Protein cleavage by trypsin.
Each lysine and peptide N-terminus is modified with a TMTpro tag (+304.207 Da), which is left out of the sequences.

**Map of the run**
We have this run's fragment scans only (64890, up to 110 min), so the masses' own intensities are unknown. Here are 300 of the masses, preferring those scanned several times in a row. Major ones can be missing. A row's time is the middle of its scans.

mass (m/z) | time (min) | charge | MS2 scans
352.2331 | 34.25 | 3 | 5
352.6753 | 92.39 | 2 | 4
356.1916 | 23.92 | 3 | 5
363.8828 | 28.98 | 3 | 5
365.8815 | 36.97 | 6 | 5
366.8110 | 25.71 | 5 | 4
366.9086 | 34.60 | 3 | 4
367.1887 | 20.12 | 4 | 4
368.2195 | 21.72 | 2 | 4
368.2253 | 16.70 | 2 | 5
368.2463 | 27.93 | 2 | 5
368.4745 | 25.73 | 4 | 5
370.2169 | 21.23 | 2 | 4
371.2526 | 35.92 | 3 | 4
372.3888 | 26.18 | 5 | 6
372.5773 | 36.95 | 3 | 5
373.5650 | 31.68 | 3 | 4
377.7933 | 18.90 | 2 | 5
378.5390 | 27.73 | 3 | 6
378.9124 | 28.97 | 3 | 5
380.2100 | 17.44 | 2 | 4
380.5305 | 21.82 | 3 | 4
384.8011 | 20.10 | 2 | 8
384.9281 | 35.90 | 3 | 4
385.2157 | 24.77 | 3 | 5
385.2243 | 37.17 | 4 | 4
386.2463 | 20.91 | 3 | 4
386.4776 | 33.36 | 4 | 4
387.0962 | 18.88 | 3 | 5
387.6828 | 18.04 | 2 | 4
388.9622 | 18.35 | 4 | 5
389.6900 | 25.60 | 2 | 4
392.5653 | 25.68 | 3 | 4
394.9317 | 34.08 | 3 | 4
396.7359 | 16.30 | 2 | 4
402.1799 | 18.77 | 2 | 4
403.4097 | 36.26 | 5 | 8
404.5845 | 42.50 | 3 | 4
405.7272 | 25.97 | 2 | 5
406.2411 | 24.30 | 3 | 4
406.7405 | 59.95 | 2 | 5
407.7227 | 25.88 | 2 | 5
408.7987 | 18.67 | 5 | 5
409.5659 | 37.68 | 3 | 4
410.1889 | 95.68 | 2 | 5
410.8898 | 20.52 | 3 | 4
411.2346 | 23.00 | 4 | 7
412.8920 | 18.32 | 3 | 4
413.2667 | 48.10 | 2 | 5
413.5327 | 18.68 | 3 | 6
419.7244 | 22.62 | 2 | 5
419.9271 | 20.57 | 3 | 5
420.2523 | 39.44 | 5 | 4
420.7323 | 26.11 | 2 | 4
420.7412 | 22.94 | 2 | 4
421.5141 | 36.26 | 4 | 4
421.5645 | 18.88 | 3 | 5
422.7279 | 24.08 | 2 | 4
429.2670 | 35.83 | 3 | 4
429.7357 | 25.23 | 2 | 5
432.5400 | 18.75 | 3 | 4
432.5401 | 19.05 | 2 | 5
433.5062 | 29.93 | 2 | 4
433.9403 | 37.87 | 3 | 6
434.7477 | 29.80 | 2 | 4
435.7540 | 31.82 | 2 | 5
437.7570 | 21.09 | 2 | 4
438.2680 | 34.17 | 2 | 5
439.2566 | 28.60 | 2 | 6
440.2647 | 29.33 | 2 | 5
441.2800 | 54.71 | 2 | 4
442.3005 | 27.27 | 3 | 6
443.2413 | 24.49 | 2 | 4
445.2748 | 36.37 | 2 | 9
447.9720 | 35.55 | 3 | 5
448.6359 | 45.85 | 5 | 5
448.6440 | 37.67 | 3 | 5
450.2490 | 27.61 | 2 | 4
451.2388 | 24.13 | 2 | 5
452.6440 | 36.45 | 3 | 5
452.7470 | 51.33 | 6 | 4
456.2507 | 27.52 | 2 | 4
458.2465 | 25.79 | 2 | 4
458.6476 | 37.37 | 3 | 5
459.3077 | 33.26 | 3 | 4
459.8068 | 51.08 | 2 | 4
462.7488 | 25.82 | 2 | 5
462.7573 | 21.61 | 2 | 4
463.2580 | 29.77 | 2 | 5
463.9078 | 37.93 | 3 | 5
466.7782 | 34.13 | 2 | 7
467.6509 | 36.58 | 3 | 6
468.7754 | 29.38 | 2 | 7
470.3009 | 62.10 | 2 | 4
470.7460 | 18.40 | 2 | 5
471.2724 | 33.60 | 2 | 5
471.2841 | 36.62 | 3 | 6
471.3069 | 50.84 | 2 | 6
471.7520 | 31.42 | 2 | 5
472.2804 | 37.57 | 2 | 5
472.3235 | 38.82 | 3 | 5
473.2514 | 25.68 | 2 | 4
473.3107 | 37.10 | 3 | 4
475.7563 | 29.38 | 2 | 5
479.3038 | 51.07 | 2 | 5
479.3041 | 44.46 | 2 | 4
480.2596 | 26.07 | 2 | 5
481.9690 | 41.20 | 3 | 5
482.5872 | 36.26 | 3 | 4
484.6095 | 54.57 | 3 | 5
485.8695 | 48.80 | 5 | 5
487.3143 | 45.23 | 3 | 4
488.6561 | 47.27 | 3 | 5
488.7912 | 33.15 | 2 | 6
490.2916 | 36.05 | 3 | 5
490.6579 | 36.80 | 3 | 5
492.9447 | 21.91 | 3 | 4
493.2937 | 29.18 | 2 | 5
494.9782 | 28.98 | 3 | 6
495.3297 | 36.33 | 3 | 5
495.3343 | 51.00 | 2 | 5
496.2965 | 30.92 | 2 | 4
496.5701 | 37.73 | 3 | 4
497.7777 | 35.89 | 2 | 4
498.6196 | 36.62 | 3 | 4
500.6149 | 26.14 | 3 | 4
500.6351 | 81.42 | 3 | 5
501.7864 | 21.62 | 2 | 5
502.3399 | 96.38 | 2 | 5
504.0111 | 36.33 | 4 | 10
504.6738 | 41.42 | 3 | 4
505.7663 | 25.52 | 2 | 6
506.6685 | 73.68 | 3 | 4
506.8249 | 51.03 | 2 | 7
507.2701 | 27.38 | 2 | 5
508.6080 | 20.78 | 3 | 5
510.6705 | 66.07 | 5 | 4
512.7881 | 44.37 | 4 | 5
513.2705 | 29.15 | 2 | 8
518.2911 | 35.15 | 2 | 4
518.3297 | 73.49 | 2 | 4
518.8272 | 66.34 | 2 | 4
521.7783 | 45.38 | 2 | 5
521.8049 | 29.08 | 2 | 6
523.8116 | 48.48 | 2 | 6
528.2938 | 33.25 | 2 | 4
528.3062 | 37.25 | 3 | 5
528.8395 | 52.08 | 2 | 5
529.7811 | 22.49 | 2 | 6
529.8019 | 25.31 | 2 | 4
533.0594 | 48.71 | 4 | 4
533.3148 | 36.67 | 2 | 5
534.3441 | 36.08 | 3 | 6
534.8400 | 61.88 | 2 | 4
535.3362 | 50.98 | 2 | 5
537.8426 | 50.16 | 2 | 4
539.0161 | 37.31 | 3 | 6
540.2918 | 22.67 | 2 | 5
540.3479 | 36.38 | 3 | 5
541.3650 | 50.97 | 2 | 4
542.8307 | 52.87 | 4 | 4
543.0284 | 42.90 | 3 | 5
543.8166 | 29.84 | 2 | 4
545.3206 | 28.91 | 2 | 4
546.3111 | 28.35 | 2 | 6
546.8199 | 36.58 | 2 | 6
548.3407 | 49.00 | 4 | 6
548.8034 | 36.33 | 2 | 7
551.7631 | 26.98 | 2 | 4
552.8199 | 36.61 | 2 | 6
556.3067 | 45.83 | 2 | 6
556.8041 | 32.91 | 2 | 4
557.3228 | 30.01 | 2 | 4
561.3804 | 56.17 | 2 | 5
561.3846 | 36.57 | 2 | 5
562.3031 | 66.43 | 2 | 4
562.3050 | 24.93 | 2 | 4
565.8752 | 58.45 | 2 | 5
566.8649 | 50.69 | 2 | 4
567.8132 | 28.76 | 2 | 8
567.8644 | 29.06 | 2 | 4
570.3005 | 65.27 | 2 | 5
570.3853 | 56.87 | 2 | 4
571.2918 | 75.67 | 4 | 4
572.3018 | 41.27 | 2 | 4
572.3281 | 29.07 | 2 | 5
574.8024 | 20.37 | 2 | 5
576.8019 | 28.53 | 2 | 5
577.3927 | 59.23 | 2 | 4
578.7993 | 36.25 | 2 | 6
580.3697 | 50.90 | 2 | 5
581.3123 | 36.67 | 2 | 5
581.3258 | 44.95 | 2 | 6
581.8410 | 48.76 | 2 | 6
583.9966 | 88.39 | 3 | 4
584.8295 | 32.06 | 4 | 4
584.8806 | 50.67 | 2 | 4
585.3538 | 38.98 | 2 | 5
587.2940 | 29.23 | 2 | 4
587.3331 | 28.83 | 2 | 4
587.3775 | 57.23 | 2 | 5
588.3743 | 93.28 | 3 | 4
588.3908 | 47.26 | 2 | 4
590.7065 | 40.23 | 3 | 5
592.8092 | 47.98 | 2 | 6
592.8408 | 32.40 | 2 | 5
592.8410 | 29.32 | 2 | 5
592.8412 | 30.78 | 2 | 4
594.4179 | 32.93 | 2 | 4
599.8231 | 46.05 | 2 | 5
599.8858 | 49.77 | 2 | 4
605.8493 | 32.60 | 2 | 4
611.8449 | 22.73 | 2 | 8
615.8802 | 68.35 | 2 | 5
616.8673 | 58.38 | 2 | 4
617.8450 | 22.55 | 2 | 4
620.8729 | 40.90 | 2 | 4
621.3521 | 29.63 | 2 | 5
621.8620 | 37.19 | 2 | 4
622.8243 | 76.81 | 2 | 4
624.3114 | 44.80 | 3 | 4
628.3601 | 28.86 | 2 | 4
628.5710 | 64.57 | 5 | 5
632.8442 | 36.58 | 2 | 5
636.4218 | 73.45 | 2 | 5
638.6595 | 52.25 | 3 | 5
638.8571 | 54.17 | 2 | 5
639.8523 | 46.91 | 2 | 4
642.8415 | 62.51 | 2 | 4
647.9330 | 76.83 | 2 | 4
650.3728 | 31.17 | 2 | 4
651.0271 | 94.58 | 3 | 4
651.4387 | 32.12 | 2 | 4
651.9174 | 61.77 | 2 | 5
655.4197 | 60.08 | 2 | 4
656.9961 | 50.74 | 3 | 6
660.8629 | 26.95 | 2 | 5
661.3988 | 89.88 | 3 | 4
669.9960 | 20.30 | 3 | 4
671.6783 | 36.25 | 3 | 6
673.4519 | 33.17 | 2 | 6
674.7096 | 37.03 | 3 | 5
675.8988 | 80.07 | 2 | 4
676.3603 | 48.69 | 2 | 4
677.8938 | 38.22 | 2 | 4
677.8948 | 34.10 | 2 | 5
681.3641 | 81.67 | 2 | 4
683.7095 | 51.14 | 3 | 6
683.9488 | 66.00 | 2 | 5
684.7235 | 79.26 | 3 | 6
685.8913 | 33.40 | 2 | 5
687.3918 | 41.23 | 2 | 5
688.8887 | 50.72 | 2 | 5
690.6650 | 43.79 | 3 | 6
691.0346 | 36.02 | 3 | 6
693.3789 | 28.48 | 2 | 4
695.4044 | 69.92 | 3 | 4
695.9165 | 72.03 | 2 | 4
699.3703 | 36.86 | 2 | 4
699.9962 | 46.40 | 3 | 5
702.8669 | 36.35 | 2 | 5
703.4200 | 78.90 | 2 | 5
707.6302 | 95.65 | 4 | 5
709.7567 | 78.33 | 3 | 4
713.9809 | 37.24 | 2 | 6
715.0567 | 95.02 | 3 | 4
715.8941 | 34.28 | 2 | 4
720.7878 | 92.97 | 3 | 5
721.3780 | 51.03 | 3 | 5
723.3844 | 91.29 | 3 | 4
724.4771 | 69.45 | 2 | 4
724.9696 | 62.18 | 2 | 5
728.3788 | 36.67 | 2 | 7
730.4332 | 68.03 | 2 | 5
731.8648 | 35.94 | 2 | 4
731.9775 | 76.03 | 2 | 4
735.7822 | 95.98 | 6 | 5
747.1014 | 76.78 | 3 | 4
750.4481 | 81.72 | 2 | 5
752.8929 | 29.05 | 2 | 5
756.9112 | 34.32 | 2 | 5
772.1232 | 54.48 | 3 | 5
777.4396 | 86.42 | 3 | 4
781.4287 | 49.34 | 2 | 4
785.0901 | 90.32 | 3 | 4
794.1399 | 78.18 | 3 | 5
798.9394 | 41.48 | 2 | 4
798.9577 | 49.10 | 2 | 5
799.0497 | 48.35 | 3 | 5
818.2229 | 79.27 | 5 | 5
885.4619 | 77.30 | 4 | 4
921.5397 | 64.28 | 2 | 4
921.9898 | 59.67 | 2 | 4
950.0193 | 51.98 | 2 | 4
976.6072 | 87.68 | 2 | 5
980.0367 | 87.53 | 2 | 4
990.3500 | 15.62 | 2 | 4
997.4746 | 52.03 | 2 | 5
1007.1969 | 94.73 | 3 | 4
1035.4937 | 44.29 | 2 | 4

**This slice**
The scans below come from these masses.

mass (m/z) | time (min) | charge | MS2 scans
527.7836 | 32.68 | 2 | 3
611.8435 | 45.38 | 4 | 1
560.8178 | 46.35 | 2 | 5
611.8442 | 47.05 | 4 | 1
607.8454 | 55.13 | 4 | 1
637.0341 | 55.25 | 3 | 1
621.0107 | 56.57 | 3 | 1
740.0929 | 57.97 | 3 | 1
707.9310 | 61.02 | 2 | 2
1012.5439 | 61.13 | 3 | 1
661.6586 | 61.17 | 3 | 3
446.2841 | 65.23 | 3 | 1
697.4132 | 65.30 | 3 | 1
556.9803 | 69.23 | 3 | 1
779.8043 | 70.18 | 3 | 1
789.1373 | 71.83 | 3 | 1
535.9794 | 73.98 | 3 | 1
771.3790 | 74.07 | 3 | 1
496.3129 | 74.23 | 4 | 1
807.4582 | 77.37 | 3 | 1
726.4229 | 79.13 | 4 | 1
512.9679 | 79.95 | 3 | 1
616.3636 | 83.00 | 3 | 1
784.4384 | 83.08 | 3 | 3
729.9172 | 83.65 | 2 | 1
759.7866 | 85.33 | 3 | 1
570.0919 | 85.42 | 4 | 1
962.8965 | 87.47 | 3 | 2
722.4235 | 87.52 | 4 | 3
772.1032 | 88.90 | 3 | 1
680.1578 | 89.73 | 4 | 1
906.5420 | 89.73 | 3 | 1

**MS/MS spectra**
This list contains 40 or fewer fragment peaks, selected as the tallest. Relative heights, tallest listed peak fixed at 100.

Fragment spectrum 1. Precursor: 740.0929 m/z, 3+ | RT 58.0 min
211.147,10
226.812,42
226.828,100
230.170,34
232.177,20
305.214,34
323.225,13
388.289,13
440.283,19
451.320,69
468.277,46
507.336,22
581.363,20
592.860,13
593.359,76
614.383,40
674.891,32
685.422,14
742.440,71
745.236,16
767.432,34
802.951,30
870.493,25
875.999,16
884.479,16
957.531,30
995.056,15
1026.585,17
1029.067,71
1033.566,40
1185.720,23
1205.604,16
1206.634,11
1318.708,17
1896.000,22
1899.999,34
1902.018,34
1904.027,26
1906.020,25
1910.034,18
Assignments: 451.32 -> y1, 614.38 -> y2, 685.42 -> y3, 742.44 -> y4, 870.49 -> y5, 1033.57 -> y6, 1205.60 -> y8, 876.00 -> y10 2+, 468.28 -> b1, 581.36 -> b2, 507.34 -> b3 2+, 1185.72 -> b5, 593.36 -> b5 2+, 674.89 -> b6 2+, 767.43 -> b8 2+, 802.95 -> b9 2+, 884.48 -> b10 2+, 440.28 -> a1, 305.21 -> cleaved tag
Peptide: YLKGDYQGAYK (very strong, 99%)

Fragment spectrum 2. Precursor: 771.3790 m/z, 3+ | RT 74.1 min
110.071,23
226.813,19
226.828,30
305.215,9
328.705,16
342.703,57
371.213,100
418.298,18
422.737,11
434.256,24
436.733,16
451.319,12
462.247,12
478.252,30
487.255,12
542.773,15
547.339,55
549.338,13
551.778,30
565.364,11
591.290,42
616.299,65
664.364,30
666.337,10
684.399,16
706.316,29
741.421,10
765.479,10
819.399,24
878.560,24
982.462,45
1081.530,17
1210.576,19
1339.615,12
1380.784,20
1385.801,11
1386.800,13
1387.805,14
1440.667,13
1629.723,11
Assignments: 462.25 -> y4, 591.29 -> y5, 706.32 -> y6, 819.40 -> y7, 982.46 -> y8, 1081.53 -> y9, 1210.58 -> y10, 1339.62 -> y11, 1440.67 -> y12, 434.26 -> b1, 547.34 -> b2, 684.40 -> b3, 342.70 -> b3 2+, 741.42 -> b4, 371.21 -> b4 2+, 436.73 -> b5 2+, 487.26 -> b6 2+, 551.78 -> b7 2+, 616.30 -> b8 2+, 478.25 -> b6-H2O 2+, 542.77 -> b7-H2O 2+, 110.07 -> H immonium, 305.22 -> cleaved tag
Peptide: ELHGMTEEVYLDEMVGR (very strong, 99%)

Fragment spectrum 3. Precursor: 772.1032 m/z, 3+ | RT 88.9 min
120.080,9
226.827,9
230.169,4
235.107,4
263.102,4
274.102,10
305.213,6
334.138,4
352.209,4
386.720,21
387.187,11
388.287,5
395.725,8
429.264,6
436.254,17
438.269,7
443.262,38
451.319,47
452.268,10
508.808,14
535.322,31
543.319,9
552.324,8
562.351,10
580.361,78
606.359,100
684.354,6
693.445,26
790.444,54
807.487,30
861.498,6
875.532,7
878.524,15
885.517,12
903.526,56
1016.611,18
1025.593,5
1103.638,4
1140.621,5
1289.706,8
Assignments: 451.32 -> y1, 580.36 -> y2, 693.45 -> y3, 807.49 -> y4, 878.52 -> y5, 1025.59 -> y6, 1140.62 -> y7, 436.25 -> b1, 535.32 -> b2, 606.36 -> b3, 790.44 -> b5, 903.53 -> b6, 1016.61 -> b7, 1103.64 -> b8, 1289.71 -> b10, 562.35 -> y2-H2O, 861.50 -> y5-NH3, 885.52 -> b6-H2O, 875.53 -> a6, 235.11 -> int DF-CO, 263.10 -> int DF, 274.10 -> int SAD, 334.14 -> int ADF, 387.19 -> int LSAD, 120.08 -> F immonium, 305.21 -> cleaved tag
Peptide: MVAPSILSADFANLEK (very strong, 99%)

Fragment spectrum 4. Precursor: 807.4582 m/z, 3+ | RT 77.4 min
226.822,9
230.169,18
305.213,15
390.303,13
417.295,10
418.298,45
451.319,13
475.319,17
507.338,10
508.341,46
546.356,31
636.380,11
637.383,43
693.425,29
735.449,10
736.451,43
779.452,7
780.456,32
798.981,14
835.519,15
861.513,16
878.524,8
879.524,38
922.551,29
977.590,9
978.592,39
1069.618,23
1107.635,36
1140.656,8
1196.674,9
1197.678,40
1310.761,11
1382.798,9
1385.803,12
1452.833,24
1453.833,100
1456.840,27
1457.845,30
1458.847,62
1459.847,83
Assignments: 305.21 -> cleaved tag
Peptide: NPLEQYYLVQGGFKR (weak, 60%); LLEHPAYNSLVADLEK (very weak, 5%)
The evidence is split between these peptides.
Probable second peptide in the scan: LGAFSVVEGK (2+, m/z 807.99): 451.32 -> y1, 475.32 -> b2, 508.34 -> y2, 546.36 -> b3, 637.38 -> y3, 693.43 -> b4, 736.45 -> y4, 780.46 -> b5, 835.52 -> y5, 879.52 -> b6, 922.55 -> y6, 978.59 -> b7, 1069.62 -> y7, 1107.64 -> b8, 1140.66 -> y8, 1197.68 -> y9

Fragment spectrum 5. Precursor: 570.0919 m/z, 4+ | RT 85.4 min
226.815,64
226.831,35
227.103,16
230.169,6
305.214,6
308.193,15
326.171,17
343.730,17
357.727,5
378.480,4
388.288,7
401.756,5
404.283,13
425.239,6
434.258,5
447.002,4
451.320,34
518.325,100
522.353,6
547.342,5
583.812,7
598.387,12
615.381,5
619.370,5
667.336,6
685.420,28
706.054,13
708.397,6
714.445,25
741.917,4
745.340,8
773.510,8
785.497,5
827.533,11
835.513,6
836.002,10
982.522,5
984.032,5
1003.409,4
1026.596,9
Assignments: 451.32 -> y1, 598.39 -> y2, 685.42 -> y3, 1026.60 -> y6, 404.28 -> b1, 518.33 -> b2, 615.38 -> b3, 714.45 -> b4, 827.53 -> b5, 227.10 -> int PE, 326.17 -> int PEV, 425.24 -> int PEVV, 667.34 -> int PEVVNQ, 305.21 -> cleaved tag
Peptide: VNPVIPEVVNQVSFK (very strong, 99%)

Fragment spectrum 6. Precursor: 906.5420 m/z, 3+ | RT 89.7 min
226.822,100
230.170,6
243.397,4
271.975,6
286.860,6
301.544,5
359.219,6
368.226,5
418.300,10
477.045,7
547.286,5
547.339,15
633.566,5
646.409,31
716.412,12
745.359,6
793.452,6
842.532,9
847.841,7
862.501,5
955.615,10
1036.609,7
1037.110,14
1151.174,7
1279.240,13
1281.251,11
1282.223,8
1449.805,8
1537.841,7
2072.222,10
Assignments: 716.41 -> y6, 1449.81 -> y10, 2072.22 -> y16, 1036.61 -> y16 2+, 418.30 -> b1, 547.34 -> b2, 646.41 -> b3, 842.53 -> b5, 955.62 -> b6, 368.23 -> y3-NH3, 1037.11 -> y16 2+ isotope
Peptide: IEVPVLIISGEKDMVTPIR (strong, 90%)

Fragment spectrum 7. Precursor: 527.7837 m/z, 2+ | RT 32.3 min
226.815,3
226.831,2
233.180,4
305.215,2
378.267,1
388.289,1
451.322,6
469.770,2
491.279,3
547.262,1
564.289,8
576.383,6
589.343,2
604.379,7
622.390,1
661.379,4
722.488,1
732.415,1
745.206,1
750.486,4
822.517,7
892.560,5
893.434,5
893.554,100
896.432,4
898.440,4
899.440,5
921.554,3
Assignments: none made
Peptide: no reliable match

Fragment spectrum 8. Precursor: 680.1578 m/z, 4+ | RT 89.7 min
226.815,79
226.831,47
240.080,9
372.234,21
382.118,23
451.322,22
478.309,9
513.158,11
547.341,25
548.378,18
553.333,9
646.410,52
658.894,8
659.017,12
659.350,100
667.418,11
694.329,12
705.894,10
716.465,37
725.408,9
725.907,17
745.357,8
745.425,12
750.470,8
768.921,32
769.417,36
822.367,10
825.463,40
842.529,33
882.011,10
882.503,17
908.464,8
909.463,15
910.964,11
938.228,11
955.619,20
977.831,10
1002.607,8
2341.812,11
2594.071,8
The same neutral mass as scan 6, in a different charge state and at about the same time. Recurring here: scan 6's b2, b3, b5 and b6.
Assignments: 725.41 -> y10 2+, 768.92 -> y11 2+, 825.46 -> y12 2+, 882.01 -> y13 2+, 547.34 -> b2, 646.41 -> b3, 842.53 -> b5, 955.62 -> b6, 769.42 -> y11 2+ isotope
Peptide: IEVPVLIISGEKDMVTPIR (strong, 90%)

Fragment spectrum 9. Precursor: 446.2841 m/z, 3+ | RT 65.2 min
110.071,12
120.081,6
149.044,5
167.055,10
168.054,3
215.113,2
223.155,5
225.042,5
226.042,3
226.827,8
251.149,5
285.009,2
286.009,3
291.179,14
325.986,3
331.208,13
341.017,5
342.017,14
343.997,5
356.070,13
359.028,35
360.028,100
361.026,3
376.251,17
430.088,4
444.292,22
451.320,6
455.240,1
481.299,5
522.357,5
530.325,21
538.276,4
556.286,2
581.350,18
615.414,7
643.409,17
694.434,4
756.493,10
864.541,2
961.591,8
Assignments: 331.21 -> y3, 444.29 -> y4, 581.35 -> y5, 291.18 -> y5 2+, 694.43 -> y6, 864.54 -> y8, 961.59 -> y9, 481.30 -> y9 2+, 376.25 -> b1, 530.33 -> b3, 643.41 -> b4, 756.49 -> b5, 215.11 -> y2-NH3, 615.41 -> a4, 110.07 -> H immonium
Peptide: APGLLHIVGR (very strong, 99%)

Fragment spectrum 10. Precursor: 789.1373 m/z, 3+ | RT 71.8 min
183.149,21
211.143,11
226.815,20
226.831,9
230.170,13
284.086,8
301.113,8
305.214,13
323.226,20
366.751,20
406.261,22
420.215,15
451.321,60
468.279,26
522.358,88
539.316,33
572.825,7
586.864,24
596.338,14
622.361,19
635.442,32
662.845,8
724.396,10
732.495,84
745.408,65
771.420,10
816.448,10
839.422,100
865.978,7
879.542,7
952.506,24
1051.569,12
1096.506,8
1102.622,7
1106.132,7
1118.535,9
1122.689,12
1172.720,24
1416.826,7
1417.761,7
Assignments: 451.32 -> y1, 522.36 -> y2, 635.44 -> y3, 1122.69 -> y8, 572.83 -> b4 2+, 622.36 -> b5 2+, 816.45 -> b9 2+, 865.98 -> b10 2+, 406.26 -> a1, 305.21 -> cleaved tag
Peptide: ES(fo)YKVPYGAVLAK (strong, 85%)

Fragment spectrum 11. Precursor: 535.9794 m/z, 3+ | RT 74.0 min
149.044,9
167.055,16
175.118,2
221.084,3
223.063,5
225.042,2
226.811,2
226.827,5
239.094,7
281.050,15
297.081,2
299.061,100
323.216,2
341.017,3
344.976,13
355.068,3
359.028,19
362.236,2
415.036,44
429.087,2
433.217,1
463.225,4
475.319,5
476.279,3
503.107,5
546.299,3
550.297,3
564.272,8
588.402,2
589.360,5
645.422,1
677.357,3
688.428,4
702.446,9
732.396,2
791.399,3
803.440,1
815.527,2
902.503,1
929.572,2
Assignments: 175.12 -> y1, 463.23 -> y5, 564.27 -> y6, 677.36 -> y7, 791.40 -> y8, 362.24 -> b1, 475.32 -> b2, 588.40 -> b3, 645.42 -> b4, 702.45 -> b5, 815.53 -> b6, 929.57 -> b7
Peptide: GILGGLNITSGGSR (strong, 90%)

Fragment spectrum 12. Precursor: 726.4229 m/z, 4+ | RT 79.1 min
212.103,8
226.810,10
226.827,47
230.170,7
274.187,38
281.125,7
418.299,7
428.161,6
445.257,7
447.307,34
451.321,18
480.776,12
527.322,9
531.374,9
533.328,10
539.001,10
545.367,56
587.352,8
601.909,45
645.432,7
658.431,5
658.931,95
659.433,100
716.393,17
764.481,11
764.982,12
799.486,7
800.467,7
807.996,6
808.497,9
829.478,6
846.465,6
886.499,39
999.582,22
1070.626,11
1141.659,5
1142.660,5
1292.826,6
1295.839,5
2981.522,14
Assignments: 274.19 -> y2, 587.35 -> y5, 716.39 -> y6, 829.48 -> y7, 886.50 -> y8, 999.58 -> y9, 1070.63 -> y10, 1141.66 -> y11, 447.31 -> b3 2+, 545.37 -> b5 2+, 601.91 -> b6 2+, 658.93 -> b7 2+, 764.48 -> b9 2+, 808.00 -> b10 2+, 799.49 -> b10-NH3 2+, 212.10 -> int NP, 659.43 -> b7 2+ isotope, 764.98 -> b9 2+ isotope, 808.50 -> b10 2+ isotope, 1142.66 -> y11 isotope
Peptide: GKVPVINPNSM(ox)AALGIEVVDVR (very strong, 99%)

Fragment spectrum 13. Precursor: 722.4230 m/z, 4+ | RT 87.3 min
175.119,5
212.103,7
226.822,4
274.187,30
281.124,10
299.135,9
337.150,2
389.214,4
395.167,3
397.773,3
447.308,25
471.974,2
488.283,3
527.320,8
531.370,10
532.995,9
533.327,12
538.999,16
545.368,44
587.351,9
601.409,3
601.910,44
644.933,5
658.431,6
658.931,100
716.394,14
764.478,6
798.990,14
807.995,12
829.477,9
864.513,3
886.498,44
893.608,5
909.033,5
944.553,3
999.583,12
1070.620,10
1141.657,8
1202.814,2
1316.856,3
Against scan 12, the neutral mass is about 16.00 Da lighter. The peaks in common include that scan's y2, y5, y6, y7, y8, y9, y10 and y11.
Assignments: 175.12 -> y1, 274.19 -> y2, 389.21 -> y3, 488.28 -> y4, 587.35 -> y5, 716.39 -> y6, 829.48 -> y7, 886.50 -> y8, 999.58 -> y9, 1070.62 -> y10, 1141.66 -> y11, 397.77 -> b2 2+, 893.61 -> b3, 447.31 -> b3 2+, 545.37 -> b5 2+, 1202.81 -> b6, 601.91 -> b6 2+, 1316.86 -> b7, 658.93 -> b7 2+, 764.48 -> b9 2+, 808.00 -> b10 2+, 909.03 -> b12 2+, 944.55 -> b13 2+, 798.99 -> b10-H2O 2+, 864.51 -> b11-H2O 2+, 212.10 -> int NP, 281.12 -> int PNS-H2O, 299.14 -> int PNS
Peptide: GKVPVINPNSMAALGIEVVDVR (very strong, 99%)

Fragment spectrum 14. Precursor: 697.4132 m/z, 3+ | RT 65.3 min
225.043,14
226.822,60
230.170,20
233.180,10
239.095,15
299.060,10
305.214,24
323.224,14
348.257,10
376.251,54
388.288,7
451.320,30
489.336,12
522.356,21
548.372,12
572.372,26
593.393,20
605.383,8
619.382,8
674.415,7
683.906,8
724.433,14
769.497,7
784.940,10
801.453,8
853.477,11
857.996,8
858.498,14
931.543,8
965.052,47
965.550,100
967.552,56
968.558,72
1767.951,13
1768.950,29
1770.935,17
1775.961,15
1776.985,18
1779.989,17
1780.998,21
Assignments: 451.32 -> y1, 522.36 -> y2, 593.39 -> y3, 724.43 -> y4, 853.48 -> y5, 801.45 -> y9 2+, 858.00 -> y10 2+, 376.25 -> b1, 489.34 -> b2, 674.42 -> b4, 619.38 -> b6 2+, 683.91 -> b7 2+, 784.94 -> b9 2+, 348.26 -> a1, 305.21 -> cleaved tag, 858.50 -> y10 2+ isotope
Peptide: ALGQMKEMAAK (very strong, 99%)

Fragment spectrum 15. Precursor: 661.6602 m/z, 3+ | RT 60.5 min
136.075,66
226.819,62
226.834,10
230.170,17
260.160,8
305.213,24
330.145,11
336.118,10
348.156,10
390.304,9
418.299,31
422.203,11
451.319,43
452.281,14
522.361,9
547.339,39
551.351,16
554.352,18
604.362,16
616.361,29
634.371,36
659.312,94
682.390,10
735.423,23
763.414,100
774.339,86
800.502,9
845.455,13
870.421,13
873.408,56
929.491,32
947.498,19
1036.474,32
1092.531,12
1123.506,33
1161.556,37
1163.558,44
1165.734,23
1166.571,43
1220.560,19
Assignments: 659.31 -> y5, 774.34 -> y6, 873.41 -> y7, 1036.47 -> y8, 1123.51 -> y9, 1220.56 -> y10, 418.30 -> b1, 547.34 -> b2, 634.37 -> b3, 763.41 -> b4, 947.50 -> b6, 422.20 -> y3-NH3, 616.36 -> b3-H2O, 929.49 -> b6-H2O, 390.30 -> a1, 735.42 -> a4, 330.15 -> int PSY-H2O, 336.12 -> int DGY, 348.16 -> int PSY, 136.08 -> Y immonium, 305.21 -> cleaved tag
Peptide: IESEPSYVDGYYTR (very strong, 99%)

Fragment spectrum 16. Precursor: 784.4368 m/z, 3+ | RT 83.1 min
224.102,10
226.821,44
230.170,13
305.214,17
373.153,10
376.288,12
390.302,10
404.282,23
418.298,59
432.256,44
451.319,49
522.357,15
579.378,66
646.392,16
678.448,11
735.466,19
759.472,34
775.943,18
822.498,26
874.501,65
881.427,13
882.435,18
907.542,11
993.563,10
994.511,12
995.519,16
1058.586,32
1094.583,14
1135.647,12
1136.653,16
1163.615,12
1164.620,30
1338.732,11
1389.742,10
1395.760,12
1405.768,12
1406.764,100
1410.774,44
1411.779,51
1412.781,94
Assignments: 451.32 -> y1, 522.36 -> y2, 579.38 -> y3, 678.45 -> y4, 735.47 -> y5, 822.50 -> y6, 418.30 -> b1, 646.39 -> b3, 759.47 -> b4, 874.50 -> b5, 1058.59 -> b7, 390.30 -> a1, 373.15 -> int PSGM, 305.21 -> cleaved tag
Peptide: LPMIDPSPSGMVSGVGAK (very strong, 99%)

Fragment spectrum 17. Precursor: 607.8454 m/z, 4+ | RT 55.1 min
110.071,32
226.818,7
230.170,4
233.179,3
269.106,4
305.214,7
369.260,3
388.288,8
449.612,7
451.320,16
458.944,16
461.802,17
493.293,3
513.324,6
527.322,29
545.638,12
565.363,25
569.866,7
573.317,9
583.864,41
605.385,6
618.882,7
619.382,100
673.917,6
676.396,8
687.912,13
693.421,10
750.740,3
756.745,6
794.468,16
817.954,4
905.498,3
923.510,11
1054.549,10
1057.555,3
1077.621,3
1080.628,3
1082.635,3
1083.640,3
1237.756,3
Assignments: 451.32 -> y1, 565.36 -> y2, 693.42 -> y3, 794.47 -> y4, 923.51 -> y5, 1054.55 -> y6, 369.26 -> b1 2+, 461.80 -> b3 2+, 527.32 -> b4 2+, 583.86 -> b5 2+, 1237.76 -> b6, 619.38 -> b6 2+, 687.91 -> b7 2+, 458.94 -> b7 3+, 817.95 -> b9 2+, 545.64 -> b9 3+, 676.40 -> y3-NH3, 905.50 -> y5-H2O, 269.11 -> int HM, 110.07 -> H immonium, 305.21 -> cleaved tag
Peptide: KANMLAHMETQNK (very strong, 99%)

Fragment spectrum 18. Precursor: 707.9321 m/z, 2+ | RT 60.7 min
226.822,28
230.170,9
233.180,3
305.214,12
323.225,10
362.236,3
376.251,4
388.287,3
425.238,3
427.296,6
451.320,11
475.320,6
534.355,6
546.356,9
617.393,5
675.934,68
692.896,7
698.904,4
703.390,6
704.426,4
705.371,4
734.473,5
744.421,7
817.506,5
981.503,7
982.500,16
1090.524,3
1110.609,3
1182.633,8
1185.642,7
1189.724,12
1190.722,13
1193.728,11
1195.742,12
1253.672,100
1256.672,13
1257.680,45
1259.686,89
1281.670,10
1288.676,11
Assignments: 451.32 -> y1, 362.24 -> b1, 475.32 -> b2, 546.36 -> b3, 617.39 -> b4, 704.43 -> b5, 817.51 -> b6, 534.36 -> y2-CH4SO, 734.47 -> y4-CH4SO, 675.93 -> p-CH4SO 2+, 305.21 -> cleaved tag
Peptide: GLAASLM(ox)K (strong, 90%)

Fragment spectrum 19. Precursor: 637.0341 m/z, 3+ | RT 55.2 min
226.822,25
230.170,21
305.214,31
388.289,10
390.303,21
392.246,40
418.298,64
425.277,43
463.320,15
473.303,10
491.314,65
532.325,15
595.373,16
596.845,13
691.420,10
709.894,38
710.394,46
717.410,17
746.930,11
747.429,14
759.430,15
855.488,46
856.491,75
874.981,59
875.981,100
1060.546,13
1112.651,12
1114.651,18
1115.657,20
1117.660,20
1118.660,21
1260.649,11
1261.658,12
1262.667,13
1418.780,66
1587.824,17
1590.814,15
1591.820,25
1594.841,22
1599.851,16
Assignments: 425.28 -> y4 2+, 532.33 -> y6 2+, 596.85 -> y7 2+, 1418.78 -> y9, 709.89 -> y9 2+, 759.43 -> y10 2+, 392.25 -> b1, 491.31 -> b2, 717.41 -> b4, 1060.55 -> b7, 746.93 -> b8 2+, 473.30 -> b2-H2O, 463.32 -> a2, 305.21 -> cleaved tag, 710.39 -> y9 2+ isotope, 747.43 -> b8 2+ isotope
Peptide: SVPEEVDKIER (very strong, 99%)

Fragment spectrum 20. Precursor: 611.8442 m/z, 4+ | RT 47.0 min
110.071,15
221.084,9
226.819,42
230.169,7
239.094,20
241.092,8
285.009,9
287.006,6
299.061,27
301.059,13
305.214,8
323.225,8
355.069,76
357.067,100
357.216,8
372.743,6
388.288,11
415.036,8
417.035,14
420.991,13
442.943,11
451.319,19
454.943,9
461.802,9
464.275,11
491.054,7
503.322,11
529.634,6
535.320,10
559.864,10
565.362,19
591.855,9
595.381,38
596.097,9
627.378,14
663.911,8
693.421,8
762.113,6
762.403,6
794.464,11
Relative to scan 17, the neutral mass is about 16.00 Da heavier. Recurring here: that scan's b3 2+, y1, y2, y3 and y4. Moved by the same mass, divided by the ion's charge: scan 17's b4 2+ to 535.32, b5 2+ to 591.86, b6 2+ to 627.38, b7 3+ to 464.28.
Assignments: 451.32 -> y1, 565.36 -> y2, 693.42 -> y3, 794.46 -> y4, 461.80 -> b3 2+, 535.32 -> b4 2+, 591.86 -> b5 2+, 627.38 -> b6 2+, 464.28 -> b7 3+, 110.07 -> H immonium, 305.21 -> cleaved tag
Peptide: KANM(ox)LAHMETQNK (very strong, 99%)

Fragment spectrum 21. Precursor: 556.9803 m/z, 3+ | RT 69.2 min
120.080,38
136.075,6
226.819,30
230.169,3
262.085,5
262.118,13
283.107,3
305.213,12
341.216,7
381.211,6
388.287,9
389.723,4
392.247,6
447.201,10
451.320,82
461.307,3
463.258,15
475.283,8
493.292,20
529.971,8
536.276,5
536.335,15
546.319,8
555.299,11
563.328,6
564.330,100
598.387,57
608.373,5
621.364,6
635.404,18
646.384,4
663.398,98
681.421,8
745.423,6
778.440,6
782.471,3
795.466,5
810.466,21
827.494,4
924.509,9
Assignments: 451.32 -> y1, 598.39 -> y2, 745.42 -> y3, 392.25 -> b1, 493.29 -> b2, 564.33 -> b3, 663.40 -> b4, 810.47 -> b5, 924.51 -> b6, 681.42 -> y3-CH4SO, 795.47 -> y4-CH4SO, 475.28 -> b2-H2O, 546.32 -> b3-H2O, 536.34 -> a3, 635.40 -> a4, 782.47 -> a5, 262.09 -> int NM(ox), 262.12 -> int FN, 120.08 -> F immonium, 305.21 -> cleaved tag
Peptide: STAVFNM(ox)FK (very strong, 99%)

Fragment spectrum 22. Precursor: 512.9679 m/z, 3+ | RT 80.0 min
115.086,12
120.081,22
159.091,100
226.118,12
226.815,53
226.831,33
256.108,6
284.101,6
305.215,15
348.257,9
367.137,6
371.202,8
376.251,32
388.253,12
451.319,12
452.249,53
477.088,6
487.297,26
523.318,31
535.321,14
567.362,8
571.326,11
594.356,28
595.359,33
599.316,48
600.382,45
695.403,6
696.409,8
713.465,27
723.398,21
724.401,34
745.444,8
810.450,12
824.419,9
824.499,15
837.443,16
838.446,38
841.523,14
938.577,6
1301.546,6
Assignments: 487.30 -> y4, 600.38 -> y5, 713.47 -> y6, 841.52 -> y7, 938.58 -> y8, 452.25 -> b1, 599.32 -> b2, 824.42 -> b4, 371.20 -> y3-NH3, 824.50 -> y7-NH3, 535.32 -> b2-CH4SO, 571.33 -> a2, 120.08 -> F immonium, 305.22 -> cleaved tag
Peptide: M(ox)FPQILVNVR (very strong, 99%)

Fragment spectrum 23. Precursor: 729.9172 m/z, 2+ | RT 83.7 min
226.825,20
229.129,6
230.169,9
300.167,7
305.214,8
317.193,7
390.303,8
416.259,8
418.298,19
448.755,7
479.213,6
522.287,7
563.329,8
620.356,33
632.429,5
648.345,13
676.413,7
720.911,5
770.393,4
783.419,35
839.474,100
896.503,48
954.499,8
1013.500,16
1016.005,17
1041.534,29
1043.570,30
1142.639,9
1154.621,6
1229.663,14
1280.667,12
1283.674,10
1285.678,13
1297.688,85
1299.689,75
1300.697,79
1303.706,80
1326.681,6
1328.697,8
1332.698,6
Assignments: 317.19 -> y3, 416.26 -> y4, 563.33 -> y5, 676.41 -> y6, 839.47 -> y7, 954.50 -> y8, 1041.53 -> y9, 418.30 -> b1, 620.36 -> b3, 783.42 -> b4, 896.50 -> b5, 1043.57 -> b6, 1142.64 -> b7, 229.13 -> y2-NH3, 300.17 -> y3-NH3, 390.30 -> a1, 720.91 -> p-H2O 2+, 479.21 -> int SDYL, 305.21 -> cleaved tag
Peptide: LSDYLFVAAR (very strong, 99%)

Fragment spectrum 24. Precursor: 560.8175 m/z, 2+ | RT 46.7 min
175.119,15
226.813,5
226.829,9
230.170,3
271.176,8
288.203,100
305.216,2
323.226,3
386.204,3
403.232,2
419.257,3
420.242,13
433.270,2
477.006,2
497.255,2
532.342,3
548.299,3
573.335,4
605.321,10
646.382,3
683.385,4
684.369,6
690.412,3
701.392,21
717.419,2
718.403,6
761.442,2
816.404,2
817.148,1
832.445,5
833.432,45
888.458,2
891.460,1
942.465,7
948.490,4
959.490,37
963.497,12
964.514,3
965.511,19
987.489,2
Assignments: 175.12 -> y1, 288.20 -> y2, 403.23 -> y3, 573.34 -> y5, 701.39 -> y6, 420.24 -> b1, 548.30 -> b2, 605.32 -> b3, 718.40 -> b4, 833.43 -> b5, 271.18 -> y2-NH3, 386.20 -> y3-NH3, 683.39 -> y6-H2O, 684.37 -> y6-NH3, 816.40 -> b5-NH3, 690.41 -> a4, 305.22 -> cleaved tag
Peptide: DQGIDLR (very strong, 99%)

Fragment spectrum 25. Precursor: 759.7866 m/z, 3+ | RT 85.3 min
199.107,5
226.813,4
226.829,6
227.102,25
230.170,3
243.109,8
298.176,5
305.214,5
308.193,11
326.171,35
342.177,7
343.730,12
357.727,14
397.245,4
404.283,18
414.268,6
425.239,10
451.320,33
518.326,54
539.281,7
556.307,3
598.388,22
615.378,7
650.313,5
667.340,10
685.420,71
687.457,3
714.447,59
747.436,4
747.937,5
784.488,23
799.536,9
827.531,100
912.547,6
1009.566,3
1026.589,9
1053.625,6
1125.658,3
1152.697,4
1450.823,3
The same neutral mass as scan 5, in a different charge state and at about the same time. The peaks in common include scan 5's b2, b3, b4, b5, y1, y2, y3 and y6.
Assignments: 451.32 -> y1, 598.39 -> y2, 685.42 -> y3, 784.49 -> y4, 912.55 -> y5, 1026.59 -> y6, 1125.66 -> y7, 1450.82 -> y10, 404.28 -> b1, 518.33 -> b2, 615.38 -> b3, 714.45 -> b4, 827.53 -> b5, 1053.63 -> b7, 1152.70 -> b8, 1009.57 -> y6-NH3, 799.54 -> a5, 199.11 -> int PE-CO, 227.10 -> int PE, 243.11 -> int NQ, 326.17 -> int PEV, 342.18 -> int VNQ, 425.24 -> int PEVV, 539.28 -> int PEVVN, 667.34 -> int PEVVNQ, 305.21 -> cleaved tag
Peptide: VNPVIPEVVNQVSFK (very strong, 99%)

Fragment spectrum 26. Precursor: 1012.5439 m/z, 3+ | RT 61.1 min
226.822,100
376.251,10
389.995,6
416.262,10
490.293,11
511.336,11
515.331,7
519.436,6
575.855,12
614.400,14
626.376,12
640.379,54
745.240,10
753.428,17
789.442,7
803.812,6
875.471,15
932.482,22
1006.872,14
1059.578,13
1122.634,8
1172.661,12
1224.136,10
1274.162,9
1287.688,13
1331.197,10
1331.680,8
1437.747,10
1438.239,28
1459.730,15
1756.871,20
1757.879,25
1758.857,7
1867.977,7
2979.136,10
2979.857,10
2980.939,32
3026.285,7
Assignments: 416.26 -> y4, 515.33 -> y5, 614.40 -> y6, 1059.58 -> y10, 1172.66 -> y11, 1287.69 -> y12, 1459.73 -> y14, 1756.87 -> y17, 1224.14 -> y20 2+, 376.25 -> b1, 490.29 -> b2, 511.34 -> b4 2+, 575.86 -> b5 2+, 640.38 -> b6 2+, 753.43 -> b8 2+, 932.48 -> b12 2+, 1006.87 -> p-NH3 3+, 1757.88 -> y17 isotope
Peptide: ANVKEEPEAGDDITSQEVVLGAR (very strong, 99%)

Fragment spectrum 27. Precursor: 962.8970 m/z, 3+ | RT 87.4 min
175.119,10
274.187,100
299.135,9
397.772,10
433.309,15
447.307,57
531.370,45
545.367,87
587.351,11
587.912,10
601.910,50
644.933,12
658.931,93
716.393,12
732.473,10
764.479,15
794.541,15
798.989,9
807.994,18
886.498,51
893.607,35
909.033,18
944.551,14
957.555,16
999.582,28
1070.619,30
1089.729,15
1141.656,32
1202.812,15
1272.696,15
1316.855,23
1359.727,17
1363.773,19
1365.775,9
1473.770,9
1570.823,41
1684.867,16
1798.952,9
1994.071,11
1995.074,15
The same neutral mass as scan 13, in a different charge state and at about the same time. Recurring here: scan 13's y1, y2, y5, y6, y8, y9, y10 and y11.
Assignments: 175.12 -> y1, 274.19 -> y2, 587.35 -> y5, 716.39 -> y6, 886.50 -> y8, 999.58 -> y9, 1070.62 -> y10, 1141.66 -> y11, 1272.70 -> y12, 1359.73 -> y13, 1473.77 -> y14, 1570.82 -> y15, 1684.87 -> y16, 1994.07 -> y19, 794.54 -> b2, 397.77 -> b2 2+, 893.61 -> b3, 447.31 -> b3 2+, 1089.73 -> b5, 545.37 -> b5 2+, 1202.81 -> b6, 601.91 -> b6 2+, 1316.86 -> b7, 658.93 -> b7 2+, 764.48 -> b9 2+, 807.99 -> b10 2+, 909.03 -> b12 2+, 944.55 -> b13 2+, 798.99 -> b10-H2O 2+, 299.14 -> int PNS, 1995.07 -> y19 isotope
Peptide: GKVPVINPNSMAALGIEVVDVR (very strong, 99%)

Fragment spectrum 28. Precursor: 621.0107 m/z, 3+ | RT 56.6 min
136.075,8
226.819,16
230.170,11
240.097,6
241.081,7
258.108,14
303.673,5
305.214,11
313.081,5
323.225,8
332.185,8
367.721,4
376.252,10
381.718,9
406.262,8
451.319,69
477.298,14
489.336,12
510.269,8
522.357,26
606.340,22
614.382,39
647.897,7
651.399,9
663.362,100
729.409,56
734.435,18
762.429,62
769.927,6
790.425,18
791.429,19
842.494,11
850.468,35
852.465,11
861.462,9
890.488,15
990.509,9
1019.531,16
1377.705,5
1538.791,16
Assignments: 451.32 -> y1, 614.38 -> y2, 729.41 -> y3, 842.49 -> y4, 406.26 -> b1, 477.30 -> b2, 606.34 -> b3, 663.36 -> b4, 762.43 -> b5, 890.49 -> b6, 1019.53 -> b7, 734.44 -> a5, 240.10 -> int QE-H2O, 258.11 -> int QE, 136.08 -> Y immonium, 305.21 -> cleaved tag
Peptide: TAEGVQEIDYK (very strong, 99%)

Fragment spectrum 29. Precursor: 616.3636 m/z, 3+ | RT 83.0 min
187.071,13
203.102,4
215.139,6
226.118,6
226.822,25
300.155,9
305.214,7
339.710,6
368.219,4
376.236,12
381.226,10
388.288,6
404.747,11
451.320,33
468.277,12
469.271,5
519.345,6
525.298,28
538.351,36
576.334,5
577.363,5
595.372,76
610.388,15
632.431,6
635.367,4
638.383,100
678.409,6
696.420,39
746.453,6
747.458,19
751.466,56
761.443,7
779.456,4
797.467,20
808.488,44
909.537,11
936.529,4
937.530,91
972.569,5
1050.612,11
Assignments: 451.32 -> y1, 538.35 -> y2, 595.37 -> y3, 696.42 -> y4, 797.47 -> y5, 468.28 -> b1, 525.30 -> b2, 638.38 -> b3, 751.47 -> b4, 808.49 -> b5, 937.53 -> b6, 1050.61 -> b7, 577.36 -> y3-H2O, 678.41 -> y4-H2O, 339.71 -> y4-H2O 2+, 779.46 -> y5-H2O, 610.39 -> a3, 909.54 -> a6, 187.07 -> int GE, 203.10 -> int TT, 215.14 -> int LT, 300.16 -> int LGE, 305.21 -> cleaved tag
Peptide: YGILGELTTGSK (very strong, 99%)

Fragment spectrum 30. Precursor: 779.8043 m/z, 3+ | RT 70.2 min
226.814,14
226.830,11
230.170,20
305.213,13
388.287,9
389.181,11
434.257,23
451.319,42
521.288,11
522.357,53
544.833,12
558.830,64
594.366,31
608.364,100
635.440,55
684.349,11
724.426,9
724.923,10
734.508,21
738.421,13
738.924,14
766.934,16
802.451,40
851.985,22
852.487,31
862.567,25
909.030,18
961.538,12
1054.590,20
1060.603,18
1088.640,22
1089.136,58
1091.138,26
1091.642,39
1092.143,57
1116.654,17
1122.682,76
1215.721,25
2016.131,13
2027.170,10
Compared with scan 10, the neutral mass is about 28.00 Da lighter. The peaks in common include that scan's y1, y2, y3 and y8. Shifted by that mass, divided by the ion's charge: scan 10's b4 2+ to 558.83, b5 2+ to 608.36, b9 2+ to 802.45, b10 2+ to 851.99.
Assignments: 451.32 -> y1, 522.36 -> y2, 635.44 -> y3, 734.51 -> y4, 862.57 -> y6, 1122.68 -> y8, 434.26 -> b1, 521.29 -> b2, 684.35 -> b3, 1116.65 -> b4, 558.83 -> b4 2+, 1215.72 -> b5, 608.36 -> b5 2+, 738.42 -> b7 2+, 766.93 -> b8 2+, 802.45 -> b9 2+, 851.99 -> b10 2+, 389.18 -> int PYGA, 305.21 -> cleaved tag, 738.92 -> b7 2+ isotope, 852.49 -> b10 2+ isotope
Peptide: ESYKVPYGAVLAK (very strong, 99%)

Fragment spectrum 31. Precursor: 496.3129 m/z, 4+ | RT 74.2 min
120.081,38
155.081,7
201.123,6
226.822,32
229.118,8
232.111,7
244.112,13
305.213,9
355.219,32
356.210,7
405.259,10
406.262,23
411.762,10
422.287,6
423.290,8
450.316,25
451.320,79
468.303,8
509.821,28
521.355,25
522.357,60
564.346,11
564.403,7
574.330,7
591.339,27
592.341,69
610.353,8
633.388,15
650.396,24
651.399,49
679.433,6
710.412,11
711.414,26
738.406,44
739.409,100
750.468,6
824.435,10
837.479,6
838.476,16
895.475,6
Assignments: 451.32 -> y1, 564.40 -> y2, 679.43 -> y3, 355.22 -> b4 2+, 411.76 -> b5 2+, 468.30 -> b6 2+, 509.82 -> b7-H2O 2+, 305.21 -> cleaved tag
Peptide: VAPHILTVAPDLK (very strong, 98%)
Probable second peptide in the scan: TWFVEAK (3+, m/z 496.96): 522.36 -> y2, 592.34 -> b2, 651.40 -> y3, 739.41 -> b3, 750.47 -> y4, 838.48 -> b4

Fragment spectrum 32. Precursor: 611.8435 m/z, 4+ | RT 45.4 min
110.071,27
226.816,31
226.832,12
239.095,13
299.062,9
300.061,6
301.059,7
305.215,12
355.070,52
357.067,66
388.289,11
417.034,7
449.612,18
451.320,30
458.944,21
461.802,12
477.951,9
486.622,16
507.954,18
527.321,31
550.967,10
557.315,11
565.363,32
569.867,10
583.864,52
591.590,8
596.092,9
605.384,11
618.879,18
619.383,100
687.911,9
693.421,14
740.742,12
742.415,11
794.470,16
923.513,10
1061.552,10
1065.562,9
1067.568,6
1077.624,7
The same precursor as scan 20, but 2 min earlier. A modification may sit on another residue here, which would move the fragments between the two sites. Shared peaks include that scan's b3 2+, y1, y2, y3 and y4.
Assignments: 451.32 -> y1, 565.36 -> y2, 693.42 -> y3, 794.47 -> y4, 923.51 -> y5, 461.80 -> b3 2+, 527.32 -> b4 2+, 583.86 -> b5 2+, 619.38 -> b6 2+, 687.91 -> b7 2+, 458.94 -> b7 3+, 507.95 -> b8 3+, 550.97 -> b9 3+, 110.07 -> H immonium, 305.22 -> cleaved tag
Peptide: KANMLAHM(ox)ETQNK (very strong, 99%)

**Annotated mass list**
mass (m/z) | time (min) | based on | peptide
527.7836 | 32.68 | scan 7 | not assigned
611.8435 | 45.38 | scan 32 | KANMLAHM(ox)ETQNK
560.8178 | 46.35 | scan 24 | DQGIDLR
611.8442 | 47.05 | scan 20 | KANM(ox)LAHMETQNK
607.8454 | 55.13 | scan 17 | KANMLAHMETQNK
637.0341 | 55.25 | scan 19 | SVPEEVDKIER
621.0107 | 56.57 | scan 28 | TAEGVQEIDYK
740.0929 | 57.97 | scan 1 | YLKGDYQGAYK
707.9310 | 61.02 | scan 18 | GLAASLM(ox)K
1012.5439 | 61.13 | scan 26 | ANVKEEPEAGDDITSQEVVLGAR
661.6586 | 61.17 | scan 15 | IESEPSYVDGYYTR
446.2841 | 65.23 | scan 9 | APGLLHIVGR
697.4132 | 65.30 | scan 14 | ALGQMKEMAAK
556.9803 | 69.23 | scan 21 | STAVFNM(ox)FK
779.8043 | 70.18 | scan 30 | ESYKVPYGAVLAK
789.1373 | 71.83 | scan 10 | ES(fo)YKVPYGAVLAK
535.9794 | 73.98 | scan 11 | GILGGLNITSGGSR
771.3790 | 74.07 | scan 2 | ELHGMTEEVYLDEMVGR
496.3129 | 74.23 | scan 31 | VAPHILTVAPDLK
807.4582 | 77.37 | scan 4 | NPLEQYYLVQGGFKR (uncertain)
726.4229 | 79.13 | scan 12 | GKVPVINPNSM(ox)AALGIEVVDVR
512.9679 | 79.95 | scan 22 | M(ox)FPQILVNVR
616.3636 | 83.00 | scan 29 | YGILGELTTGSK
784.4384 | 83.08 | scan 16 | LPMIDPSPSGMVSGVGAK
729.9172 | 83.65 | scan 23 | LSDYLFVAAR
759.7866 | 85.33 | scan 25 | VNPVIPEVVNQVSFK
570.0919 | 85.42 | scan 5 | VNPVIPEVVNQVSFK
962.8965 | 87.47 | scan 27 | GKVPVINPNSMAALGIEVVDVR
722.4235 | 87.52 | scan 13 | GKVPVINPNSMAALGIEVVDVR
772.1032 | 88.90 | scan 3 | MVAPSILSADFANLEK
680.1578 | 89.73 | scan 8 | IEVPVLIISGEKDMVTPIR
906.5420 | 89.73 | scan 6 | IEVPVLIISGEKDMVTPIR